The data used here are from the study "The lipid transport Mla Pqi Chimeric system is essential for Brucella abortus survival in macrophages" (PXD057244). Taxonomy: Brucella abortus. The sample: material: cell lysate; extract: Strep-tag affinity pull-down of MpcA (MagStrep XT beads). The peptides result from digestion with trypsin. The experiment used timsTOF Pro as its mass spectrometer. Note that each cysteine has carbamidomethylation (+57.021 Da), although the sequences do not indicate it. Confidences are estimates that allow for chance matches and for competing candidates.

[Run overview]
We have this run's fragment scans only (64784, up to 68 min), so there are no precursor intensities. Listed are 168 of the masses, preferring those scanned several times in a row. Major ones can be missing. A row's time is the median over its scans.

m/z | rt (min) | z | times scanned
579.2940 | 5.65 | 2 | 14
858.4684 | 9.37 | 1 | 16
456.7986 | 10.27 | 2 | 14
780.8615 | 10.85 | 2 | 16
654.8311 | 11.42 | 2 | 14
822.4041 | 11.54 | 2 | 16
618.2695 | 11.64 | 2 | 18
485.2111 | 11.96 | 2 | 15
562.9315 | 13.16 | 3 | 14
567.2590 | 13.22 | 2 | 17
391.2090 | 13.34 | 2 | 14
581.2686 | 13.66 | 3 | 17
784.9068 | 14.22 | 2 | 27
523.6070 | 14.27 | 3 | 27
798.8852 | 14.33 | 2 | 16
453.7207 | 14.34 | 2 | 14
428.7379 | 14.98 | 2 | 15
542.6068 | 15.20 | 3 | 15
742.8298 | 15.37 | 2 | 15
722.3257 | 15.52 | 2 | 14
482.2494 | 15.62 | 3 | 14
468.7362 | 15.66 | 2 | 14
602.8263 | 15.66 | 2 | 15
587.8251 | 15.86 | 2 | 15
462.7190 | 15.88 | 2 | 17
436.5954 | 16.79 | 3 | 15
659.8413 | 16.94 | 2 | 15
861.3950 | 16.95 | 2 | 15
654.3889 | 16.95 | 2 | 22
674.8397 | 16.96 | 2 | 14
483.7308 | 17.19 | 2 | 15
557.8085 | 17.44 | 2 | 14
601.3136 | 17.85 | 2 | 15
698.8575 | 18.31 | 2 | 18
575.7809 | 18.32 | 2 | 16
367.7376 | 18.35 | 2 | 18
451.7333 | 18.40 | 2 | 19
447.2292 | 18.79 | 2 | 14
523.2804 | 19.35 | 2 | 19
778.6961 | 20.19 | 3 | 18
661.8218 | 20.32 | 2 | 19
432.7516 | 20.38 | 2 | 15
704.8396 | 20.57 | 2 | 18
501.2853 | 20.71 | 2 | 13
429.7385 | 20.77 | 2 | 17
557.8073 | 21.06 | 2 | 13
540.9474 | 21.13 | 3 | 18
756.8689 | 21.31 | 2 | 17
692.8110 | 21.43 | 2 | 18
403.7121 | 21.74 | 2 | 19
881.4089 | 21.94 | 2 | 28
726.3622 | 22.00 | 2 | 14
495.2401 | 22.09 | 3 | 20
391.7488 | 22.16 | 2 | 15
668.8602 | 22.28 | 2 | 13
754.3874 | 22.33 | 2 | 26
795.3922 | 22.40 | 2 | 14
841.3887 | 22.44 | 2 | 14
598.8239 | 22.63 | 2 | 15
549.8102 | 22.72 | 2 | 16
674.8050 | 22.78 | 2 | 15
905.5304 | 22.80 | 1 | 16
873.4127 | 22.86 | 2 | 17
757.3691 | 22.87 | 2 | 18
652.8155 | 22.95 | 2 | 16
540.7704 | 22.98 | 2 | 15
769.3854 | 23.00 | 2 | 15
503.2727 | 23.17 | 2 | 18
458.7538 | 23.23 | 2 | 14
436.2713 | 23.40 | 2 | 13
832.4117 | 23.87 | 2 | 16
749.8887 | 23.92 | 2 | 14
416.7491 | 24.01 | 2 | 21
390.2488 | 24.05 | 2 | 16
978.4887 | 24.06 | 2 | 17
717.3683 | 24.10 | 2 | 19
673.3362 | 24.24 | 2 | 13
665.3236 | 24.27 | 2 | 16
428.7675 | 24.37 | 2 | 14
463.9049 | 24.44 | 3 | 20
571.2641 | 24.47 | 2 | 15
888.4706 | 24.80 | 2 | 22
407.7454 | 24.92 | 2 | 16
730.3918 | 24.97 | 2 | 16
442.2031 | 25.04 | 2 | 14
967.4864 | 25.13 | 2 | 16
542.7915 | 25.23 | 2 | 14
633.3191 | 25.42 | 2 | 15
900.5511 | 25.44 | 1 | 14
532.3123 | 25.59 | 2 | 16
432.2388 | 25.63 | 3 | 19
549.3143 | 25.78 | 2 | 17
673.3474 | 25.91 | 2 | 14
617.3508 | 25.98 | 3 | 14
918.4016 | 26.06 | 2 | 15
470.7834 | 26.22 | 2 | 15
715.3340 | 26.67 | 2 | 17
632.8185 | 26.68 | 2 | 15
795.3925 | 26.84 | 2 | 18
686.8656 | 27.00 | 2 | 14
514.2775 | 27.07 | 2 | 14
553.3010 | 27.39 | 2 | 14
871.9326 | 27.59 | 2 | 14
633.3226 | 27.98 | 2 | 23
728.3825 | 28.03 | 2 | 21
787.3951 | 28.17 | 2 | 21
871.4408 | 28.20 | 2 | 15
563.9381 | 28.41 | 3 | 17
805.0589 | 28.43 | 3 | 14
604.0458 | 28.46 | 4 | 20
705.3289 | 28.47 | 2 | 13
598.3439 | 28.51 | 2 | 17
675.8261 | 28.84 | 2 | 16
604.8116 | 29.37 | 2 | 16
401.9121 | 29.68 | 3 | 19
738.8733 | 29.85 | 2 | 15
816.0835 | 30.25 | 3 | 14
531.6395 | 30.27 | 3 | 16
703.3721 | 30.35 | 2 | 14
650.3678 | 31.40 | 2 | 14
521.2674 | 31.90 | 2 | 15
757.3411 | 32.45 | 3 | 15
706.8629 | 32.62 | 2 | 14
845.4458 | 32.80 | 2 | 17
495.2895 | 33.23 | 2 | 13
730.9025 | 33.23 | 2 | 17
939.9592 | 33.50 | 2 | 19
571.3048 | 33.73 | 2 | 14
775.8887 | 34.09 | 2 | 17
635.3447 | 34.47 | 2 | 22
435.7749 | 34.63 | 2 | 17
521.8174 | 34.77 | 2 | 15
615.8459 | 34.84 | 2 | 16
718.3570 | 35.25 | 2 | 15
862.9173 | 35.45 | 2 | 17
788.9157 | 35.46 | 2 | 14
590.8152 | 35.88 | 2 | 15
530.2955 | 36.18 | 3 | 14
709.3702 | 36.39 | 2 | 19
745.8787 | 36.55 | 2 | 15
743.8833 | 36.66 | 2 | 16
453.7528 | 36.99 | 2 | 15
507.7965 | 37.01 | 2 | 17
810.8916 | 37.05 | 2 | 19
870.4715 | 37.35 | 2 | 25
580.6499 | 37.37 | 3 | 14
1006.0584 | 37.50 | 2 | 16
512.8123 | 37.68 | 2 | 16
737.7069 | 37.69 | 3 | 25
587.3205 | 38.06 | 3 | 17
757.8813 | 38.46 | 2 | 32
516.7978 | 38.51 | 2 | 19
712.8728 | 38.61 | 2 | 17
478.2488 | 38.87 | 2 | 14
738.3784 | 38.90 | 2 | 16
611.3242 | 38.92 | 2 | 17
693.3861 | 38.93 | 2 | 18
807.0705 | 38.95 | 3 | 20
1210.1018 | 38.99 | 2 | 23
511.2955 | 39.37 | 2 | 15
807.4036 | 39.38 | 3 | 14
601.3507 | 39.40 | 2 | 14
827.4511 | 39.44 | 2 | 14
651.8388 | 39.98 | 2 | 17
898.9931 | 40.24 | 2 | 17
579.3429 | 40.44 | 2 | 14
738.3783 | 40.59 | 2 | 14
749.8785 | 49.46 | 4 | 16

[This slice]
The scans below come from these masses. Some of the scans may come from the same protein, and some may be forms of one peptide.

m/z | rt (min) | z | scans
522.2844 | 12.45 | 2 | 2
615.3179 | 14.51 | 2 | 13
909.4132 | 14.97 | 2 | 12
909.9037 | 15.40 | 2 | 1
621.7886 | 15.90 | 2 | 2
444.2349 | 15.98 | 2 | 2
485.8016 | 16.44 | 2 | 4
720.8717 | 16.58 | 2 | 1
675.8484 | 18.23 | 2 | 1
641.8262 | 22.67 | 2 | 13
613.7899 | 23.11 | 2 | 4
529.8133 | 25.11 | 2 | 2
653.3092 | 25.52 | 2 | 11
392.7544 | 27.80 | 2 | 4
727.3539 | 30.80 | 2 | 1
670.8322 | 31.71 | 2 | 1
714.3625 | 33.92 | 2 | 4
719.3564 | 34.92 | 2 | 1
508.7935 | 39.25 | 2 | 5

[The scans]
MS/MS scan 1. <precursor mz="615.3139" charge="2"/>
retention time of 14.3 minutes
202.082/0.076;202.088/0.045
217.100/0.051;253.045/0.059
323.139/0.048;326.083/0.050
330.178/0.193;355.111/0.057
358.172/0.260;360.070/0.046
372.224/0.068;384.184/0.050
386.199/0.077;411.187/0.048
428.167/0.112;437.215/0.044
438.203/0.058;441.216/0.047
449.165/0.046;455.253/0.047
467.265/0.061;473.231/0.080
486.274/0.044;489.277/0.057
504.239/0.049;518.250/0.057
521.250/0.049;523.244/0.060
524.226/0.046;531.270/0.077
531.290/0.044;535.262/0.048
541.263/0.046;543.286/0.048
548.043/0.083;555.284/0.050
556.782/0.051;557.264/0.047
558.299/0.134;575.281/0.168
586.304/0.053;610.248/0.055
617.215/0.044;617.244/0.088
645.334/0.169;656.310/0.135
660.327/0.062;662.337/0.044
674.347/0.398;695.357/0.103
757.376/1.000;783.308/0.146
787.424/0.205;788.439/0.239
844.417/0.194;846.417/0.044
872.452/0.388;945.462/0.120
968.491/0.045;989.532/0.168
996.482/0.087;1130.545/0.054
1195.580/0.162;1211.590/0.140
Likeliest peptide: VANTSPDLQER (confidence 0.99)
Source protein: Abasic site processing protein (BruAb1_0690, Q57E69)
Marked peaks: b(4) (386.199), b(5) (473.231), y(9)-H2O++ (521.250), y(10)-NH3++ (557.264), y(5) (660.327), y(6) (757.376), y(7) (844.417), y(8) (945.462), y(10) (1130.545)

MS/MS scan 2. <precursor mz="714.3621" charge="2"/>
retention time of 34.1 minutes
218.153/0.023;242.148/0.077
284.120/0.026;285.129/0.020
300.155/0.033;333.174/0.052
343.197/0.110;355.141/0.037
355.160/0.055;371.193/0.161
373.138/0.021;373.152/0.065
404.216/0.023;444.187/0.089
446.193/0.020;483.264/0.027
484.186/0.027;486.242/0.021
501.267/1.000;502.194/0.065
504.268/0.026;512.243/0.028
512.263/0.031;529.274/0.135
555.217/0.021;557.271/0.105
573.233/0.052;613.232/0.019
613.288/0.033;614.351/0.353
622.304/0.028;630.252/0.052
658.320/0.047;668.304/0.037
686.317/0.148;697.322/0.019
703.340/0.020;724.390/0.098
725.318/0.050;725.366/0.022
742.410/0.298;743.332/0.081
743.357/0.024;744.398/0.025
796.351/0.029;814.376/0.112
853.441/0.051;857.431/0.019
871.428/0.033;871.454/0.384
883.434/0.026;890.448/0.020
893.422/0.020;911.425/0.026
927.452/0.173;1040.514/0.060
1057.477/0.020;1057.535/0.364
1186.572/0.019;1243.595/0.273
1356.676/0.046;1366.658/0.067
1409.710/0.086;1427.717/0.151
Likeliest peptide: AIGEWEQLPADAK (confidence 0.99)
Source protein: Phage-related protein (BruAb1_1862, Q57B10)
Marked peaks: y(2) (218.153), b(3) (242.148), internal-IGE (300.155), y(3) (333.174), a(4) (343.197), internal-GEW-H2O (355.141), internal-PADA (355.160), b(4) (371.193), internal-GEW (373.152), y(4) (404.216), internal-WEQ (444.187), y(5)-H2O (483.264), y(5) (501.267), internal-GEWE (502.194), y(9)++ (529.274), b(5) (557.271), internal-EWEQ (573.233), y(11)-H2O++ (613.288), y(6) (614.351), y(11)++ (622.304), a(6) (658.320), b(6)-H2O (668.304), b(6) (686.317), y(7)-H2O (724.390), y(7) (742.410), b(7)-H2O (796.351), b(7) (814.376), y(8)-H2O (853.441), y(8) (871.454), b(8) (927.452), y(9)-NH3 (1040.514), y(9) (1057.535), y(10) (1186.572), y(11) (1243.595), y(12) (1356.676), prec (1427.717)

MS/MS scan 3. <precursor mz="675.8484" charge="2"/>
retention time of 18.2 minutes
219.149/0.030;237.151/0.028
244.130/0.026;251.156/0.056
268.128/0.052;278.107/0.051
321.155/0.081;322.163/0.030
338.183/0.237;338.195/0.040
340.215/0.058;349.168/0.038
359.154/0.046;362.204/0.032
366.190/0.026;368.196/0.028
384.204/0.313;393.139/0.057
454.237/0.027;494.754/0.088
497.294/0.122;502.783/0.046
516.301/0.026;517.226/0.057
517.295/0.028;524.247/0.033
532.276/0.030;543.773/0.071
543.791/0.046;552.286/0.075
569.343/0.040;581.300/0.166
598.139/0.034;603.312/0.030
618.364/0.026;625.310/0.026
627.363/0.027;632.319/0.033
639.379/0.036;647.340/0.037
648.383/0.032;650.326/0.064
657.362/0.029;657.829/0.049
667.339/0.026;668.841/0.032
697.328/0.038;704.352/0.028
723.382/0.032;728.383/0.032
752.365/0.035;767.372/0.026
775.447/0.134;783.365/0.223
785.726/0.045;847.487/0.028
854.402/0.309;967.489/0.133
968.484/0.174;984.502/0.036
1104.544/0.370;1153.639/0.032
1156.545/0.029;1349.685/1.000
Likeliest peptide: unassigned

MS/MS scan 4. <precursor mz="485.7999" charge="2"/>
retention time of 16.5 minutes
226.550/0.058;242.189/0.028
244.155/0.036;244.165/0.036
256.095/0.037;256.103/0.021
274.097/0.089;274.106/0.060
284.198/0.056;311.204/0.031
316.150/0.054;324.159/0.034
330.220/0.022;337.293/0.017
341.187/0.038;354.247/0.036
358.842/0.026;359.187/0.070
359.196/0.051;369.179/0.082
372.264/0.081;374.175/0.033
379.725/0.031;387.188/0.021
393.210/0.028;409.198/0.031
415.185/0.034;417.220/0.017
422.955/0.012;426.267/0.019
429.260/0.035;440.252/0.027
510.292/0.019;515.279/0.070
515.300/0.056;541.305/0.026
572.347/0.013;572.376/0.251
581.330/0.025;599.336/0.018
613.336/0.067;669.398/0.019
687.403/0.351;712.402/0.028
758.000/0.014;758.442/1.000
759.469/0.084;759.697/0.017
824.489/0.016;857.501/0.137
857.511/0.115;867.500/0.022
Likeliest peptide: LVADSLKPK (confidence 0.99)
Source protein: Phage-related protein (BruAb1_1862, Q57B10)
Marked peaks: internal-LK (242.189), y(2) (244.165), internal-ADS-H2O (256.095), internal-ADS (274.106), b(3) (284.198), internal-DSL (316.150), y(3) (372.264), y(7)++ (379.725), internal-ADSL (387.188), y(8)++ (429.260), y(5) (572.376), b(6)-H2O (581.330), b(6) (599.336), y(6)-H2O (669.398), y(6) (687.403), y(7) (758.442), b(8) (824.489), y(8) (857.511)

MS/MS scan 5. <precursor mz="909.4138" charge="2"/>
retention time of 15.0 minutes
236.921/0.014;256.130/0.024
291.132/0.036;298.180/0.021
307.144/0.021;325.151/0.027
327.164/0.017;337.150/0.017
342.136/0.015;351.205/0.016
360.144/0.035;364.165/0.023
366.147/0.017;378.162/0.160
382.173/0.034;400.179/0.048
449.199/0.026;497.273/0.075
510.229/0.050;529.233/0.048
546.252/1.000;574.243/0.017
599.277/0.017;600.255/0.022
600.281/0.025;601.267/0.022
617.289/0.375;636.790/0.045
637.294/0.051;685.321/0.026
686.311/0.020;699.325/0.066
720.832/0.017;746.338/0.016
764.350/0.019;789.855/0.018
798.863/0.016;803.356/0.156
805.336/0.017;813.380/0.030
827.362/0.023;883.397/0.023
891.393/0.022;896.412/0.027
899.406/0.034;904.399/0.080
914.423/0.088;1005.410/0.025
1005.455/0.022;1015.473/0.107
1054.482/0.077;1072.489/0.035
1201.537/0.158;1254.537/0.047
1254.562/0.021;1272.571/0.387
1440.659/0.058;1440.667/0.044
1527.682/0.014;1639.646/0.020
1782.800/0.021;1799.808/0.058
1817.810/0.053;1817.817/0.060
Likeliest peptide: APVTGASDNTTGEAPASSGQ (confidence 0.99)
Source protein: Phage-related protein (BruAb1_1862, Q57B10)
Marked peaks: internal-PAS (256.130), y(3) (291.132), internal-APAS (327.164), b(4)-H2O (351.205), y(4) (378.162), y(5) (449.199), b(6) (497.273), y(6)-NH3 (529.233), y(6) (546.252), y(7)-H2O (599.277), y(7)-NH3 (600.255), y(7) (617.289), b(8) (699.325), y(8) (746.338), y(9) (803.356), b(9) (813.380), b(10)-H2O (896.412), y(10) (904.399), b(10) (914.423), y(11) (1005.455), b(11) (1015.473), b(12)-H2O (1054.482), b(12) (1072.489), b(13) (1201.537), b(14)-H2O (1254.562), b(14) (1272.571), b(16) (1440.659), b(17) (1527.682), prec (1817.817)

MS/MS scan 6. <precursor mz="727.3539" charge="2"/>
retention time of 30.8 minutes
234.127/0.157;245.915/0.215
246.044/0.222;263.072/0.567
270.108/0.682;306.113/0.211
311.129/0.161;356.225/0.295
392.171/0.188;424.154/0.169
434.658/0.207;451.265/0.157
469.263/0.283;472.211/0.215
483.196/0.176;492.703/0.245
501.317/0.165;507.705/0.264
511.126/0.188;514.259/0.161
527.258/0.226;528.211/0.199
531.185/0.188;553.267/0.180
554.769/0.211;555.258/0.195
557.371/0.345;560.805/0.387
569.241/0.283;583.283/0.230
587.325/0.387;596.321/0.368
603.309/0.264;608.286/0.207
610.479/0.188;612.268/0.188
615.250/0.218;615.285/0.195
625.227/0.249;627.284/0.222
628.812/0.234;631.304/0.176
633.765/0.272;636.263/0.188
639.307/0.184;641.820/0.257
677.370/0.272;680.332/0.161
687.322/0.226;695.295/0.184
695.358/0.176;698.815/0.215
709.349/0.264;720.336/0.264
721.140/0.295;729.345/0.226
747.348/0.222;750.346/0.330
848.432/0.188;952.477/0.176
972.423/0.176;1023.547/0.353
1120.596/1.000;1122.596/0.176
Likeliest peptide: DM(+15.99)APSTDYVIVAR (confidence 0.90)
Source protein: Ribonuclease P protein component (rnpA, Q576U1)
Marked peaks: b(2) (263.072), b(3)-CH4SO (270.108), a(3) (306.113), y(5) (557.371), y(10)++ (560.805), y(11)-H2O++ (587.325), y(11)++ (596.321), prec-CH4SO++ (695.358), y(9) (1023.547), y(10) (1120.596)

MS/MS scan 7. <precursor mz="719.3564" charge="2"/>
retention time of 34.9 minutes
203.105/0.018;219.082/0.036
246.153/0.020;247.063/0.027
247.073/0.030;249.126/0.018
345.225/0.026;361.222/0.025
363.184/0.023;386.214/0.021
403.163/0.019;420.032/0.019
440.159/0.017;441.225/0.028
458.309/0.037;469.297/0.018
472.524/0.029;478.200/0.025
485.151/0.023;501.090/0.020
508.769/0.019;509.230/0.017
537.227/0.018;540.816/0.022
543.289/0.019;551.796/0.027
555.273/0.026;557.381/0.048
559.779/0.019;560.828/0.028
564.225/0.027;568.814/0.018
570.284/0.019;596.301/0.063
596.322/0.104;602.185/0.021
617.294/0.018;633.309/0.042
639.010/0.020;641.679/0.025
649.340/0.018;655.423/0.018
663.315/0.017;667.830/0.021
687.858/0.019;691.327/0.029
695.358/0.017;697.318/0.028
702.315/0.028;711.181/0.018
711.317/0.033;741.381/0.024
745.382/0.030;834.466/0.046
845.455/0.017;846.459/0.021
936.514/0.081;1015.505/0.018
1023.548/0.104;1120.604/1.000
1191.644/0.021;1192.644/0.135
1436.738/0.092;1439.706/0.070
Relative to scan 6, the neutral mass is about 15.99 Da lighter. Recurring here: that scan's y(5), y(9), y(10) and y(11)++. Shifted by that mass: that scan's b(2) to 247.073.
Likeliest peptide: DMAPSTDYVIVAR (confidence 0.99)
Source protein: Ribonuclease P protein component (rnpA, Q576U1)
Marked peaks: a(2) (219.082), y(2) (246.153), b(2) (247.073), y(3) (345.225), y(4) (458.309), y(10)-H2O++ (551.796), y(5) (557.381), y(11)++ (596.322), y(8) (936.514), y(9) (1023.548), y(10) (1120.604), y(11) (1191.644)

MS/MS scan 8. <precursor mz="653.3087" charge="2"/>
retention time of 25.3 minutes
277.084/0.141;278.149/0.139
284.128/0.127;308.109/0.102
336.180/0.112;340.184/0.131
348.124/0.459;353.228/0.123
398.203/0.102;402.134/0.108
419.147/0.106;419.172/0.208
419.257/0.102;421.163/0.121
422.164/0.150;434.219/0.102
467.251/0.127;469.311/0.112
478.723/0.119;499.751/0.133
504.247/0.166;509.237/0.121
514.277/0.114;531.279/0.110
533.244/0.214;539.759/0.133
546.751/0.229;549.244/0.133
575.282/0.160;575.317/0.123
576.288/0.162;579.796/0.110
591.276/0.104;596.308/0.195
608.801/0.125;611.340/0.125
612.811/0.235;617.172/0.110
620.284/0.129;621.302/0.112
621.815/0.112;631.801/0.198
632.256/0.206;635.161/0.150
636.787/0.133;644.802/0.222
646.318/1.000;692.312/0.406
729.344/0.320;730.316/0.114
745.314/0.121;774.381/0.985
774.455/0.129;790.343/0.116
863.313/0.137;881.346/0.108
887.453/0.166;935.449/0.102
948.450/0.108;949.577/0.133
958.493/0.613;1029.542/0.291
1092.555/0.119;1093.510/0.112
Likeliest peptide: M(+15.99)EAALQAGDLDR (confidence 0.99)
Source protein: Phage-related protein (BruAb1_1862, Q57B10)
Marked peaks: b(2) (277.084), b(3) (348.124), y(5) (575.282), y(11)++ (579.796), b(6)-CH4SO (596.308), prec-NH3++ (644.802), y(6) (646.318), y(7) (774.381), y(8) (887.453), y(9) (958.493), y(10) (1029.542)

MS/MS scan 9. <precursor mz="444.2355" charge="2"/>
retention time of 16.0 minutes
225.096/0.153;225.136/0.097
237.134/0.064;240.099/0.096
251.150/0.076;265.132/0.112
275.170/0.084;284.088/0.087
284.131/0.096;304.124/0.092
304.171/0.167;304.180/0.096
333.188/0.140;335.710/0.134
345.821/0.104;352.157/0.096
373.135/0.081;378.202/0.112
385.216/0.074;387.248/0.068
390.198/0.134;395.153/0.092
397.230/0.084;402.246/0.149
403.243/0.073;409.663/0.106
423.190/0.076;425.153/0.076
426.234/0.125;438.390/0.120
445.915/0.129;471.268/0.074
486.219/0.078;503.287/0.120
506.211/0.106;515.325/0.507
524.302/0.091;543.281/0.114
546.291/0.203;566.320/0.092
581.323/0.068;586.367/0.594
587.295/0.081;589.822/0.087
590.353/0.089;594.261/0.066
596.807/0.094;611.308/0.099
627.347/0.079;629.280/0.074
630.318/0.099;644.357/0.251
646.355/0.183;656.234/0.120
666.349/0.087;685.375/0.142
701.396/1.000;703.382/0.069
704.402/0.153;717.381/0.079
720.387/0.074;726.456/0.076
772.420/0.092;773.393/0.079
Likeliest peptide: DADALVQR (confidence 0.99)
Source protein: Phage-related protein (BruAb1_1862, Q57B10)
Marked peaks: b(3)-H2O (284.088), b(4) (373.135), y(7)-NH3++ (378.202), y(3)-NH3 (385.216), y(3) (402.246), b(5) (486.219), y(4) (515.325), y(5) (586.367), y(6) (701.396), y(7) (772.420)

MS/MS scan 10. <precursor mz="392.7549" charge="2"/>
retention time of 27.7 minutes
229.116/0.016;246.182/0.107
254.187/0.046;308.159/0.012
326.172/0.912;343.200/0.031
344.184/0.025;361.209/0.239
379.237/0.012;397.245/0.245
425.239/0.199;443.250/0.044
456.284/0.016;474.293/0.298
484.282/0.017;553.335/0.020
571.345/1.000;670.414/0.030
Likeliest peptide: no reliable match

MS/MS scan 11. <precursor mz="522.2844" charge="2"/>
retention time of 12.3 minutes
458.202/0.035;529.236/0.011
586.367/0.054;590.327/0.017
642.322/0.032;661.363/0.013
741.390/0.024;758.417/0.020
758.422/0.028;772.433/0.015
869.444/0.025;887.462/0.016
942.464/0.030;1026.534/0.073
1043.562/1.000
Compared with scan 9, the neutral mass is about 156.10 Da heavier. The peaks in common include scan 9's y(5) and y(7). Moved by the same mass: that scan's b(4) to 529.236 (b(5) here), b(5) to 642.322 (b(6) here).
Likeliest peptide: RDADALVQR (confidence 0.99)
Source protein: Phage-related protein (BruAb1_1862, Q57B10)
Marked peaks: b(4) (458.202), b(5) (529.236), y(5) (586.367), b(6) (642.322), b(7) (741.390), y(7) (772.433), b(8) (869.444), y(8) (887.462), prec (1043.562)

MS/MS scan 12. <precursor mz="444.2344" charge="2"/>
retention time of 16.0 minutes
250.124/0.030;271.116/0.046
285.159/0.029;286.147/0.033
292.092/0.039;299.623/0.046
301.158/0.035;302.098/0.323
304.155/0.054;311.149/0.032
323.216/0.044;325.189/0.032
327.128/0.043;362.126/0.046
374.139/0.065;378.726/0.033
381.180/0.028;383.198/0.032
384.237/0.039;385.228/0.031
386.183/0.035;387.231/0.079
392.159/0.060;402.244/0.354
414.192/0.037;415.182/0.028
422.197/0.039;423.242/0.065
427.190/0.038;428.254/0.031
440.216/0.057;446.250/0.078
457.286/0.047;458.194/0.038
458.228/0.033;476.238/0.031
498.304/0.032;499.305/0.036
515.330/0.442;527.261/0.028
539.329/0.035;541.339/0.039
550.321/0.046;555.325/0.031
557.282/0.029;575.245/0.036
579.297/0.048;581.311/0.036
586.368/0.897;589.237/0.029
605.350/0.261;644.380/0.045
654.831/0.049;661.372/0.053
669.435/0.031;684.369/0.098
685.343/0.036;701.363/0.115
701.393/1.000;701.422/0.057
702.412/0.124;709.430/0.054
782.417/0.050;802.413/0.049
Same precursor as scan 9 and at about the same time. Recurring here: scan 9's y(3), y(4), y(5) and y(6).
Likeliest peptide: DADALVQR (confidence 0.99)
Source protein: Phage-related protein (BruAb1_1862, Q57B10)
Marked peaks: y(2)-NH3 (286.147), b(3) (302.098), y(3)-H2O (384.237), y(3) (402.244), y(4)-NH3 (498.304), y(4) (515.330), y(5) (586.368), y(6)-NH3 (684.369), y(6) (701.393)

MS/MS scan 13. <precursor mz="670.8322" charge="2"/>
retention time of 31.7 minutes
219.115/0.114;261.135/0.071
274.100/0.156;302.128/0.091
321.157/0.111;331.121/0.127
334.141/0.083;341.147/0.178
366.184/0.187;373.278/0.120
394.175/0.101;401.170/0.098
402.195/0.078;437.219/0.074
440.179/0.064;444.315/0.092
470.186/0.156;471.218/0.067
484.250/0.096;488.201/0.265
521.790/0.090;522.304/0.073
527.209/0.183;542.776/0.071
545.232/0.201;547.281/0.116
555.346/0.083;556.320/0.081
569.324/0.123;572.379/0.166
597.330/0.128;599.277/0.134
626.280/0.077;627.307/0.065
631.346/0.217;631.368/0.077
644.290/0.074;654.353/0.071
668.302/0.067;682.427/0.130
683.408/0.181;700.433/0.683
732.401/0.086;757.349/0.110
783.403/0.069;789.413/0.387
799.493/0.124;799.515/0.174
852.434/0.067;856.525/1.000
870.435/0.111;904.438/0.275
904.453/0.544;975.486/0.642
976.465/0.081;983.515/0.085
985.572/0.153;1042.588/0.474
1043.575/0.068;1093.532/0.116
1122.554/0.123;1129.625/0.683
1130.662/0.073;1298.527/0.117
Likeliest peptide: AFFADGTGANTLR (confidence 0.99)
Source protein: Aminotransferase, class I (BruAb1_1374, Q57CC9)
Marked peaks: b(2) (219.115), internal-FAD (334.141), b(3) (366.184), b(4) (437.219), y(5)-H2O (556.320), y(6) (631.346), y(7) (732.401), y(8) (789.413), y(9) (904.453), y(10) (975.486), y(11) (1122.554)

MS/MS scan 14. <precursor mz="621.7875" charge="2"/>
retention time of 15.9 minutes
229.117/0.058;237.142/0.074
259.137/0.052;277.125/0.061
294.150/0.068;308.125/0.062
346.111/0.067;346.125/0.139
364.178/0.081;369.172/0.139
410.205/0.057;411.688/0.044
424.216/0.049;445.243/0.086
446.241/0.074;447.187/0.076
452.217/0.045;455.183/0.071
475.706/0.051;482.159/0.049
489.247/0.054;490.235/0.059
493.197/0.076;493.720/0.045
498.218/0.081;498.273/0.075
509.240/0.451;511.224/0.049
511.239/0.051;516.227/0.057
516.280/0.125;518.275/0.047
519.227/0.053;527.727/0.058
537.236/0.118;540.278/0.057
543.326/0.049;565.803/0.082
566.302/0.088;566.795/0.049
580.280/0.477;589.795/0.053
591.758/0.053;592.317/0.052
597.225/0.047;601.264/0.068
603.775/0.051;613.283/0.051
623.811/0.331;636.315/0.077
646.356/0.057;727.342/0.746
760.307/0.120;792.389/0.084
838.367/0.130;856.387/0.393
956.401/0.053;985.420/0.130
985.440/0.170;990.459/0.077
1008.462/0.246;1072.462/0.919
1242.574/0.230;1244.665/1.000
Likeliest peptide: AVSEEFASQM(+15.99)K (confidence 0.99)
Source protein: Phage-related protein (BruAb1_1862, Q57B10)
Marked peaks: y(2)-NH3 (277.125), y(2) (294.150), internal-SEE (346.125), y(6)++ (364.178), b(4)-H2O (369.172), y(4)-CH4SO (445.243), b(5)-H2O (498.218), y(4) (509.240), b(5) (516.227), y(5)-CH4SO (516.280), y(9)-H2O++ (527.727), y(5) (580.280), prec-NH3++ (613.283), y(6) (727.342), y(7)-CH4SO (792.389), y(7)-H2O (838.367), y(7) (856.387), y(8) (985.420), y(9)-CH4SO (1008.462), y(9) (1072.462), prec (1242.574)

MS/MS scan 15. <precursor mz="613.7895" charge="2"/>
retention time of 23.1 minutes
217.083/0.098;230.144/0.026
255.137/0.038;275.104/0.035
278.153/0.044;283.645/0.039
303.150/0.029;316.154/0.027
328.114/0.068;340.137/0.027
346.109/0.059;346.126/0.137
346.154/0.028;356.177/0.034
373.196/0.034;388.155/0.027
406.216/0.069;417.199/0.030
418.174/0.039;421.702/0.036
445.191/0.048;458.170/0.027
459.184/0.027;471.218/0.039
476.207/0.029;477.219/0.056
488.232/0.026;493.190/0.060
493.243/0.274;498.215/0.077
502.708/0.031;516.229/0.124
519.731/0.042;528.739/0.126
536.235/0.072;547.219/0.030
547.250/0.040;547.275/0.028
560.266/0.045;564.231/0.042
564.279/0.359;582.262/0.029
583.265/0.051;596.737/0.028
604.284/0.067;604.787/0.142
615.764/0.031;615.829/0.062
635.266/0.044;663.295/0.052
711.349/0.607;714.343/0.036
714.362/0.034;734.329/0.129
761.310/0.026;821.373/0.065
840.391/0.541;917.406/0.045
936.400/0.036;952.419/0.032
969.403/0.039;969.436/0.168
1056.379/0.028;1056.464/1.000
Against scan 14, the neutral mass is about 16.00 Da lighter. The peaks in common include that scan's b(5). Moved by the same mass, divided by the ion's charge: that scan's y(2) to 278.153, y(4) to 493.243, y(5) to 564.279, y(6) to 711.349, y(6)++ to 356.177.
Likeliest peptide: AVSEEFASQMK (confidence 0.99)
Source protein: Phage-related protein (BruAb1_1862, Q57B10)
Marked peaks: internal-SE (217.083), y(2) (278.153), internal-SEE-H2O (328.114), internal-SEE (346.126), y(6)++ (356.177), y(3) (406.216), internal-ASQM (418.174), internal-VSEE (445.191), a(5) (488.232), internal-SEEF (493.190), y(4) (493.243), b(5)-H2O (498.215), b(5) (516.229), y(9)-H2O++ (519.731), y(9)++ (528.739), y(5)-NH3 (547.250), y(5) (564.279), prec-H2O++ (604.787), b(6) (663.295), y(6) (711.349), b(7) (734.329), b(8) (821.373), y(7) (840.391), y(8) (969.436), y(9) (1056.464)

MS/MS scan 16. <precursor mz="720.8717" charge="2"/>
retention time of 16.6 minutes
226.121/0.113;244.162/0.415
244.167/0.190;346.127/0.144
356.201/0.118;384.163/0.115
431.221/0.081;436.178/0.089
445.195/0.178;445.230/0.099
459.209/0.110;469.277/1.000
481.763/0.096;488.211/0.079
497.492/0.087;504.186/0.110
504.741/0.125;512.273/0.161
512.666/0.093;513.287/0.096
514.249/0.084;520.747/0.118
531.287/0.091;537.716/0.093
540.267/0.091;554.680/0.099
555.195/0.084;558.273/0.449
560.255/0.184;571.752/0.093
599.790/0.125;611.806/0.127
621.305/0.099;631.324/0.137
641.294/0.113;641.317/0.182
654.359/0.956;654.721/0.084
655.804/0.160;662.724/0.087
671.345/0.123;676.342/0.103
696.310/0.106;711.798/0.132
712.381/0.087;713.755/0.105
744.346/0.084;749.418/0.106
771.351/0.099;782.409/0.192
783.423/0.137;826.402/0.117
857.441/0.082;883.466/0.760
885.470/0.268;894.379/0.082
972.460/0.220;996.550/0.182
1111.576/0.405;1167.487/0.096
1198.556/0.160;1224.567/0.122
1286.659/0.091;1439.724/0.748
Likeliest peptide: VTEDLTQGQPQPK (confidence 0.99)
Source protein: Abasic site processing protein (BruAb1_0690, Q57E69)
Marked peaks: internal-QP (226.121), y(2) (244.167), internal-TED (346.127), b(4) (445.195), internal-TEDL (459.209), y(4) (469.277), b(5)-H2O (540.267), b(5) (558.273), y(11)-H2O++ (611.806), b(6)-H2O (641.317), y(6) (654.359), y(12)++ (671.345), y(7) (782.409), b(8)-H2O (826.402), y(8) (883.466), b(9) (972.460), y(9) (996.550), y(10) (1111.576)

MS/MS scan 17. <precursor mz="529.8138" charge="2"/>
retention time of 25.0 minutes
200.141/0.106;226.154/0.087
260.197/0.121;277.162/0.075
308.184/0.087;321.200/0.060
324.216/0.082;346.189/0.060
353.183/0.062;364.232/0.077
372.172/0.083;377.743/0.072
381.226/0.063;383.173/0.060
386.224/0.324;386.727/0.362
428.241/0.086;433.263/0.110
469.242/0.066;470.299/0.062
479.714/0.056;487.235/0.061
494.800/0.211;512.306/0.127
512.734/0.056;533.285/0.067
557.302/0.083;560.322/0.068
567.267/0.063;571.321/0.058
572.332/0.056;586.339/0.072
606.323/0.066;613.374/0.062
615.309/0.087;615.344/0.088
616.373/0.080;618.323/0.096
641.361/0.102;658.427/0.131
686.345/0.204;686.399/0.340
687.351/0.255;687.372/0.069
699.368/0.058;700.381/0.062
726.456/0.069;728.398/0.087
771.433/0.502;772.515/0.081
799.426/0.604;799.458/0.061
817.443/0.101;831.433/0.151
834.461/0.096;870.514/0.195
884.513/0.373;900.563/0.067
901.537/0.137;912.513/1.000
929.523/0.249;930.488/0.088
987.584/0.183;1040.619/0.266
Likeliest peptide: ASEIRELLK (confidence 0.99)
Source protein: Aminotransferase, class I (BruAb1_1374, Q57CC9)
Marked peaks: y(2) (260.197), y(5)-NH3++ (321.200), y(6)-NH3++ (377.743), b(5) (557.302), y(5) (658.427), b(6) (686.345), a(7) (771.433), b(7) (799.426), y(7) (900.563), b(8) (912.513), y(8) (987.584)

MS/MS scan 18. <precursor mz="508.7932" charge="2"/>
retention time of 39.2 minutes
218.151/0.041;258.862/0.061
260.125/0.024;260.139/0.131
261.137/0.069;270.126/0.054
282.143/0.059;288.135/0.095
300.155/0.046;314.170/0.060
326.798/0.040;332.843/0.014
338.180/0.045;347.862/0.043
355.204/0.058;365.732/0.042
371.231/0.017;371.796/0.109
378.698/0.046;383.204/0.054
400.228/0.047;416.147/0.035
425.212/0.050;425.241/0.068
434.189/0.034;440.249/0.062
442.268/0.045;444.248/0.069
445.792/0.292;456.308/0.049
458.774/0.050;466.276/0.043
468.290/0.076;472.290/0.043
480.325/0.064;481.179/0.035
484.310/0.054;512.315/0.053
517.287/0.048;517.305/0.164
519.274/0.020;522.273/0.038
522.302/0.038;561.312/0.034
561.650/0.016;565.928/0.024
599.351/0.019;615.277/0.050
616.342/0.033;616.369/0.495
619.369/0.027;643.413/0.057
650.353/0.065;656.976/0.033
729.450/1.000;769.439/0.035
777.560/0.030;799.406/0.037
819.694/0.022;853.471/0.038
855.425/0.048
Likeliest peptide: TWLVGELAK (confidence 0.99)
Source protein: Aminotransferase, class I (BruAb1_1374, Q57CC9)
Marked peaks: y(2) (218.151), a(2) (260.139), b(2)-H2O (270.126), b(2) (288.135), internal-GEL (300.155), internal-ELA (314.170), b(3)-H2O (383.204), y(4)-H2O (442.268), y(5) (517.305), y(6)-NH3 (599.351), y(6) (616.369), y(7) (729.450)

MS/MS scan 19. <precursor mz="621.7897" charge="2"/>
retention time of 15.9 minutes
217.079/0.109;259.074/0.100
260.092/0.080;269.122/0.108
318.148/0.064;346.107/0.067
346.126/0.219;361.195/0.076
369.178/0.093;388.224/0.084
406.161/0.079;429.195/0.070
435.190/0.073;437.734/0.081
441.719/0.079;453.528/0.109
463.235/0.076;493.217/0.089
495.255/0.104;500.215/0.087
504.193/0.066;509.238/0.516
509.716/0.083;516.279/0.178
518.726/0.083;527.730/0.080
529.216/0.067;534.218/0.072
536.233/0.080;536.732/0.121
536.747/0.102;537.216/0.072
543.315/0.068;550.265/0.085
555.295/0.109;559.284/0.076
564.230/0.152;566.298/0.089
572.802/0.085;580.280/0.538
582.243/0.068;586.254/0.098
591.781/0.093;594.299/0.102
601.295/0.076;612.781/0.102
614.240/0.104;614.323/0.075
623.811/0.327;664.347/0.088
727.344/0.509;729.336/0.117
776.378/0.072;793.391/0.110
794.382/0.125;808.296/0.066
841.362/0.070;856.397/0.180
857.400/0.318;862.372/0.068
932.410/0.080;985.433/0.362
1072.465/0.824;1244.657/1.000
Same precursor as scan 14 and at about the same time. Recurring here: scan 14's y(4), y(5), y(6), y(7), y(8) and y(9).
Likeliest peptide: AVSEEFASQM(+15.99)K (confidence 0.99)
Source protein: Phage-related protein (BruAb1_1862, Q57B10)
Marked peaks: internal-SEE (346.126), b(4)-H2O (369.178), internal-EEF (406.161), internal-EFAS (435.190), y(8)++ (493.217), y(4) (509.238), y(5)-CH4SO (516.279), y(9)-H2O++ (527.730), y(9)++ (536.732), y(5) (580.280), prec-H2O++ (612.781), y(6) (727.344), y(7) (856.397), b(9)-NH3 (932.410), y(8) (985.433), y(9) (1072.465)

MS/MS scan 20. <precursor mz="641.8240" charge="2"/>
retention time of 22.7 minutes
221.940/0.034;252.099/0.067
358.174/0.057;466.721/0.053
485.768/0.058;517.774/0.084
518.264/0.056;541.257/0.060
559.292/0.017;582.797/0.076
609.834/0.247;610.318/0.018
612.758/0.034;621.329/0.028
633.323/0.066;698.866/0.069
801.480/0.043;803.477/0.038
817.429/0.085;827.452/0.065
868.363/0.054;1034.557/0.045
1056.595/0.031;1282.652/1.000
Likeliest peptide: no confident match

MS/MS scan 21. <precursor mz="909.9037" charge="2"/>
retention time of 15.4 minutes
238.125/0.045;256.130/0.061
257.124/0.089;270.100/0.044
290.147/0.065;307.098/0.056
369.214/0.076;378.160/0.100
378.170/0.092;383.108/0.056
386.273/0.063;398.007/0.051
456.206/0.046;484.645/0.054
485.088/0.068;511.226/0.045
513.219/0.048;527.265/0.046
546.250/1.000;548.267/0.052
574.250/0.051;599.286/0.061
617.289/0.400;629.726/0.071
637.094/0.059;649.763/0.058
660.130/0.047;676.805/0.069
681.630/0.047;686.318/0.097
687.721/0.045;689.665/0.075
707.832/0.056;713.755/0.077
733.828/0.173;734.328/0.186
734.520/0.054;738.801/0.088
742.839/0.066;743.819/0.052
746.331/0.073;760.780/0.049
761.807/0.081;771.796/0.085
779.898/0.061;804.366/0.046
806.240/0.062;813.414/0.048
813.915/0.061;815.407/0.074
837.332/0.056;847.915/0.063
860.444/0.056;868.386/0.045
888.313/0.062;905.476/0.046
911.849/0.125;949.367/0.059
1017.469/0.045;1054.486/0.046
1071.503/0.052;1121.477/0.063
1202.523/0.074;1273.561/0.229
Against scan 5, the neutral mass is about 0.98 Da heavier. The peaks in common include that scan's y(4), y(6), y(7) and y(8). Shifted by that mass: scan 5's b(13) to 1202.523, b(14) to 1273.561.
Likeliest peptide: APVTGASDN(+0.98)TTGEAPASSGQ (confidence 0.65)
Source protein: Phage-related protein (BruAb1_1862, Q57B10), if the peptide is right
Marked peaks: internal-PAS (256.130), b(4) (369.214), y(4) (378.160), y(6) (546.250), y(7)-H2O (599.286), y(7) (617.289), y(8) (746.331), b(13) (1202.523), b(14) (1273.561)

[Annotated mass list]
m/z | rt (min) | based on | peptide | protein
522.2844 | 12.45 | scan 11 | RDADALVQR | Phage-related protein (Q57B10)
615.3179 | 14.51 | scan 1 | VANTSPDLQER | Abasic site processing protein (Q57E69)
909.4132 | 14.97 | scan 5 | APVTGASDNTTGEAPASSGQ | Phage-related protein (Q57B10)
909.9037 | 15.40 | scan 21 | APVTGASDN(+0.98)TTGEAPASSGQ (uncertain) | Phage-related protein (Q57B10), if the peptide is right
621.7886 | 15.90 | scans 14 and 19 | AVSEEFASQM(+15.99)K | Phage-related protein (Q57B10)
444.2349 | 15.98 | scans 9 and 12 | DADALVQR | Phage-related protein (Q57B10)
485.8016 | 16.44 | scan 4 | LVADSLKPK | Phage-related protein (Q57B10)
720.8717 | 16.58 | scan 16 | VTEDLTQGQPQPK | Abasic site processing protein (Q57E69)
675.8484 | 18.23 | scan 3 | unlabelled | -
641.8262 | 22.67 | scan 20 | unlabelled | -
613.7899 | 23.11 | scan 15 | AVSEEFASQMK | Phage-related protein (Q57B10)
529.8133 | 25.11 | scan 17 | ASEIRELLK | Aminotransferase, class I (Q57CC9)
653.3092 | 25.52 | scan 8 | M(+15.99)EAALQAGDLDR | Phage-related protein (Q57B10)
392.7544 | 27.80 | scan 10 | unlabelled | -
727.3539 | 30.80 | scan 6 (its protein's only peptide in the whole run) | DM(+15.99)APSTDYVIVAR | rnpA (rests on one peptide)
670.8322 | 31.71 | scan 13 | AFFADGTGANTLR | Aminotransferase, class I (Q57CC9)
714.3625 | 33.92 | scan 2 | AIGEWEQLPADAK | Phage-related protein (Q57B10)
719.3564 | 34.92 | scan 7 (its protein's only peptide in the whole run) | DMAPSTDYVIVAR | rnpA (rests on one peptide)
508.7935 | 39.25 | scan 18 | TWLVGELAK | Aminotransferase, class I (Q57CC9)

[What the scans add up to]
- Scans 1 and 16: 2 peptides of Abasic site processing protein (BruAb1_0690, Q57E69). These scans cover residues 218-241 of its 259 residues.
- Scans 2, 4, 5, 8, 9, 11, 12, 14, 15 and 19: 7 peptides of Phage-related protein (BruAb1_1862, Q57B10). These scans cover residues 383-418 and 421-458 of its 458 residues. Scan 21 may belong here too.
- Scans 13, 17 and 18: 3 peptides of Aminotransferase, class I (BruAb1_1374, Q57CC9). These scans cover residues 17-25, 80-88 and 367-379 of its 410 residues.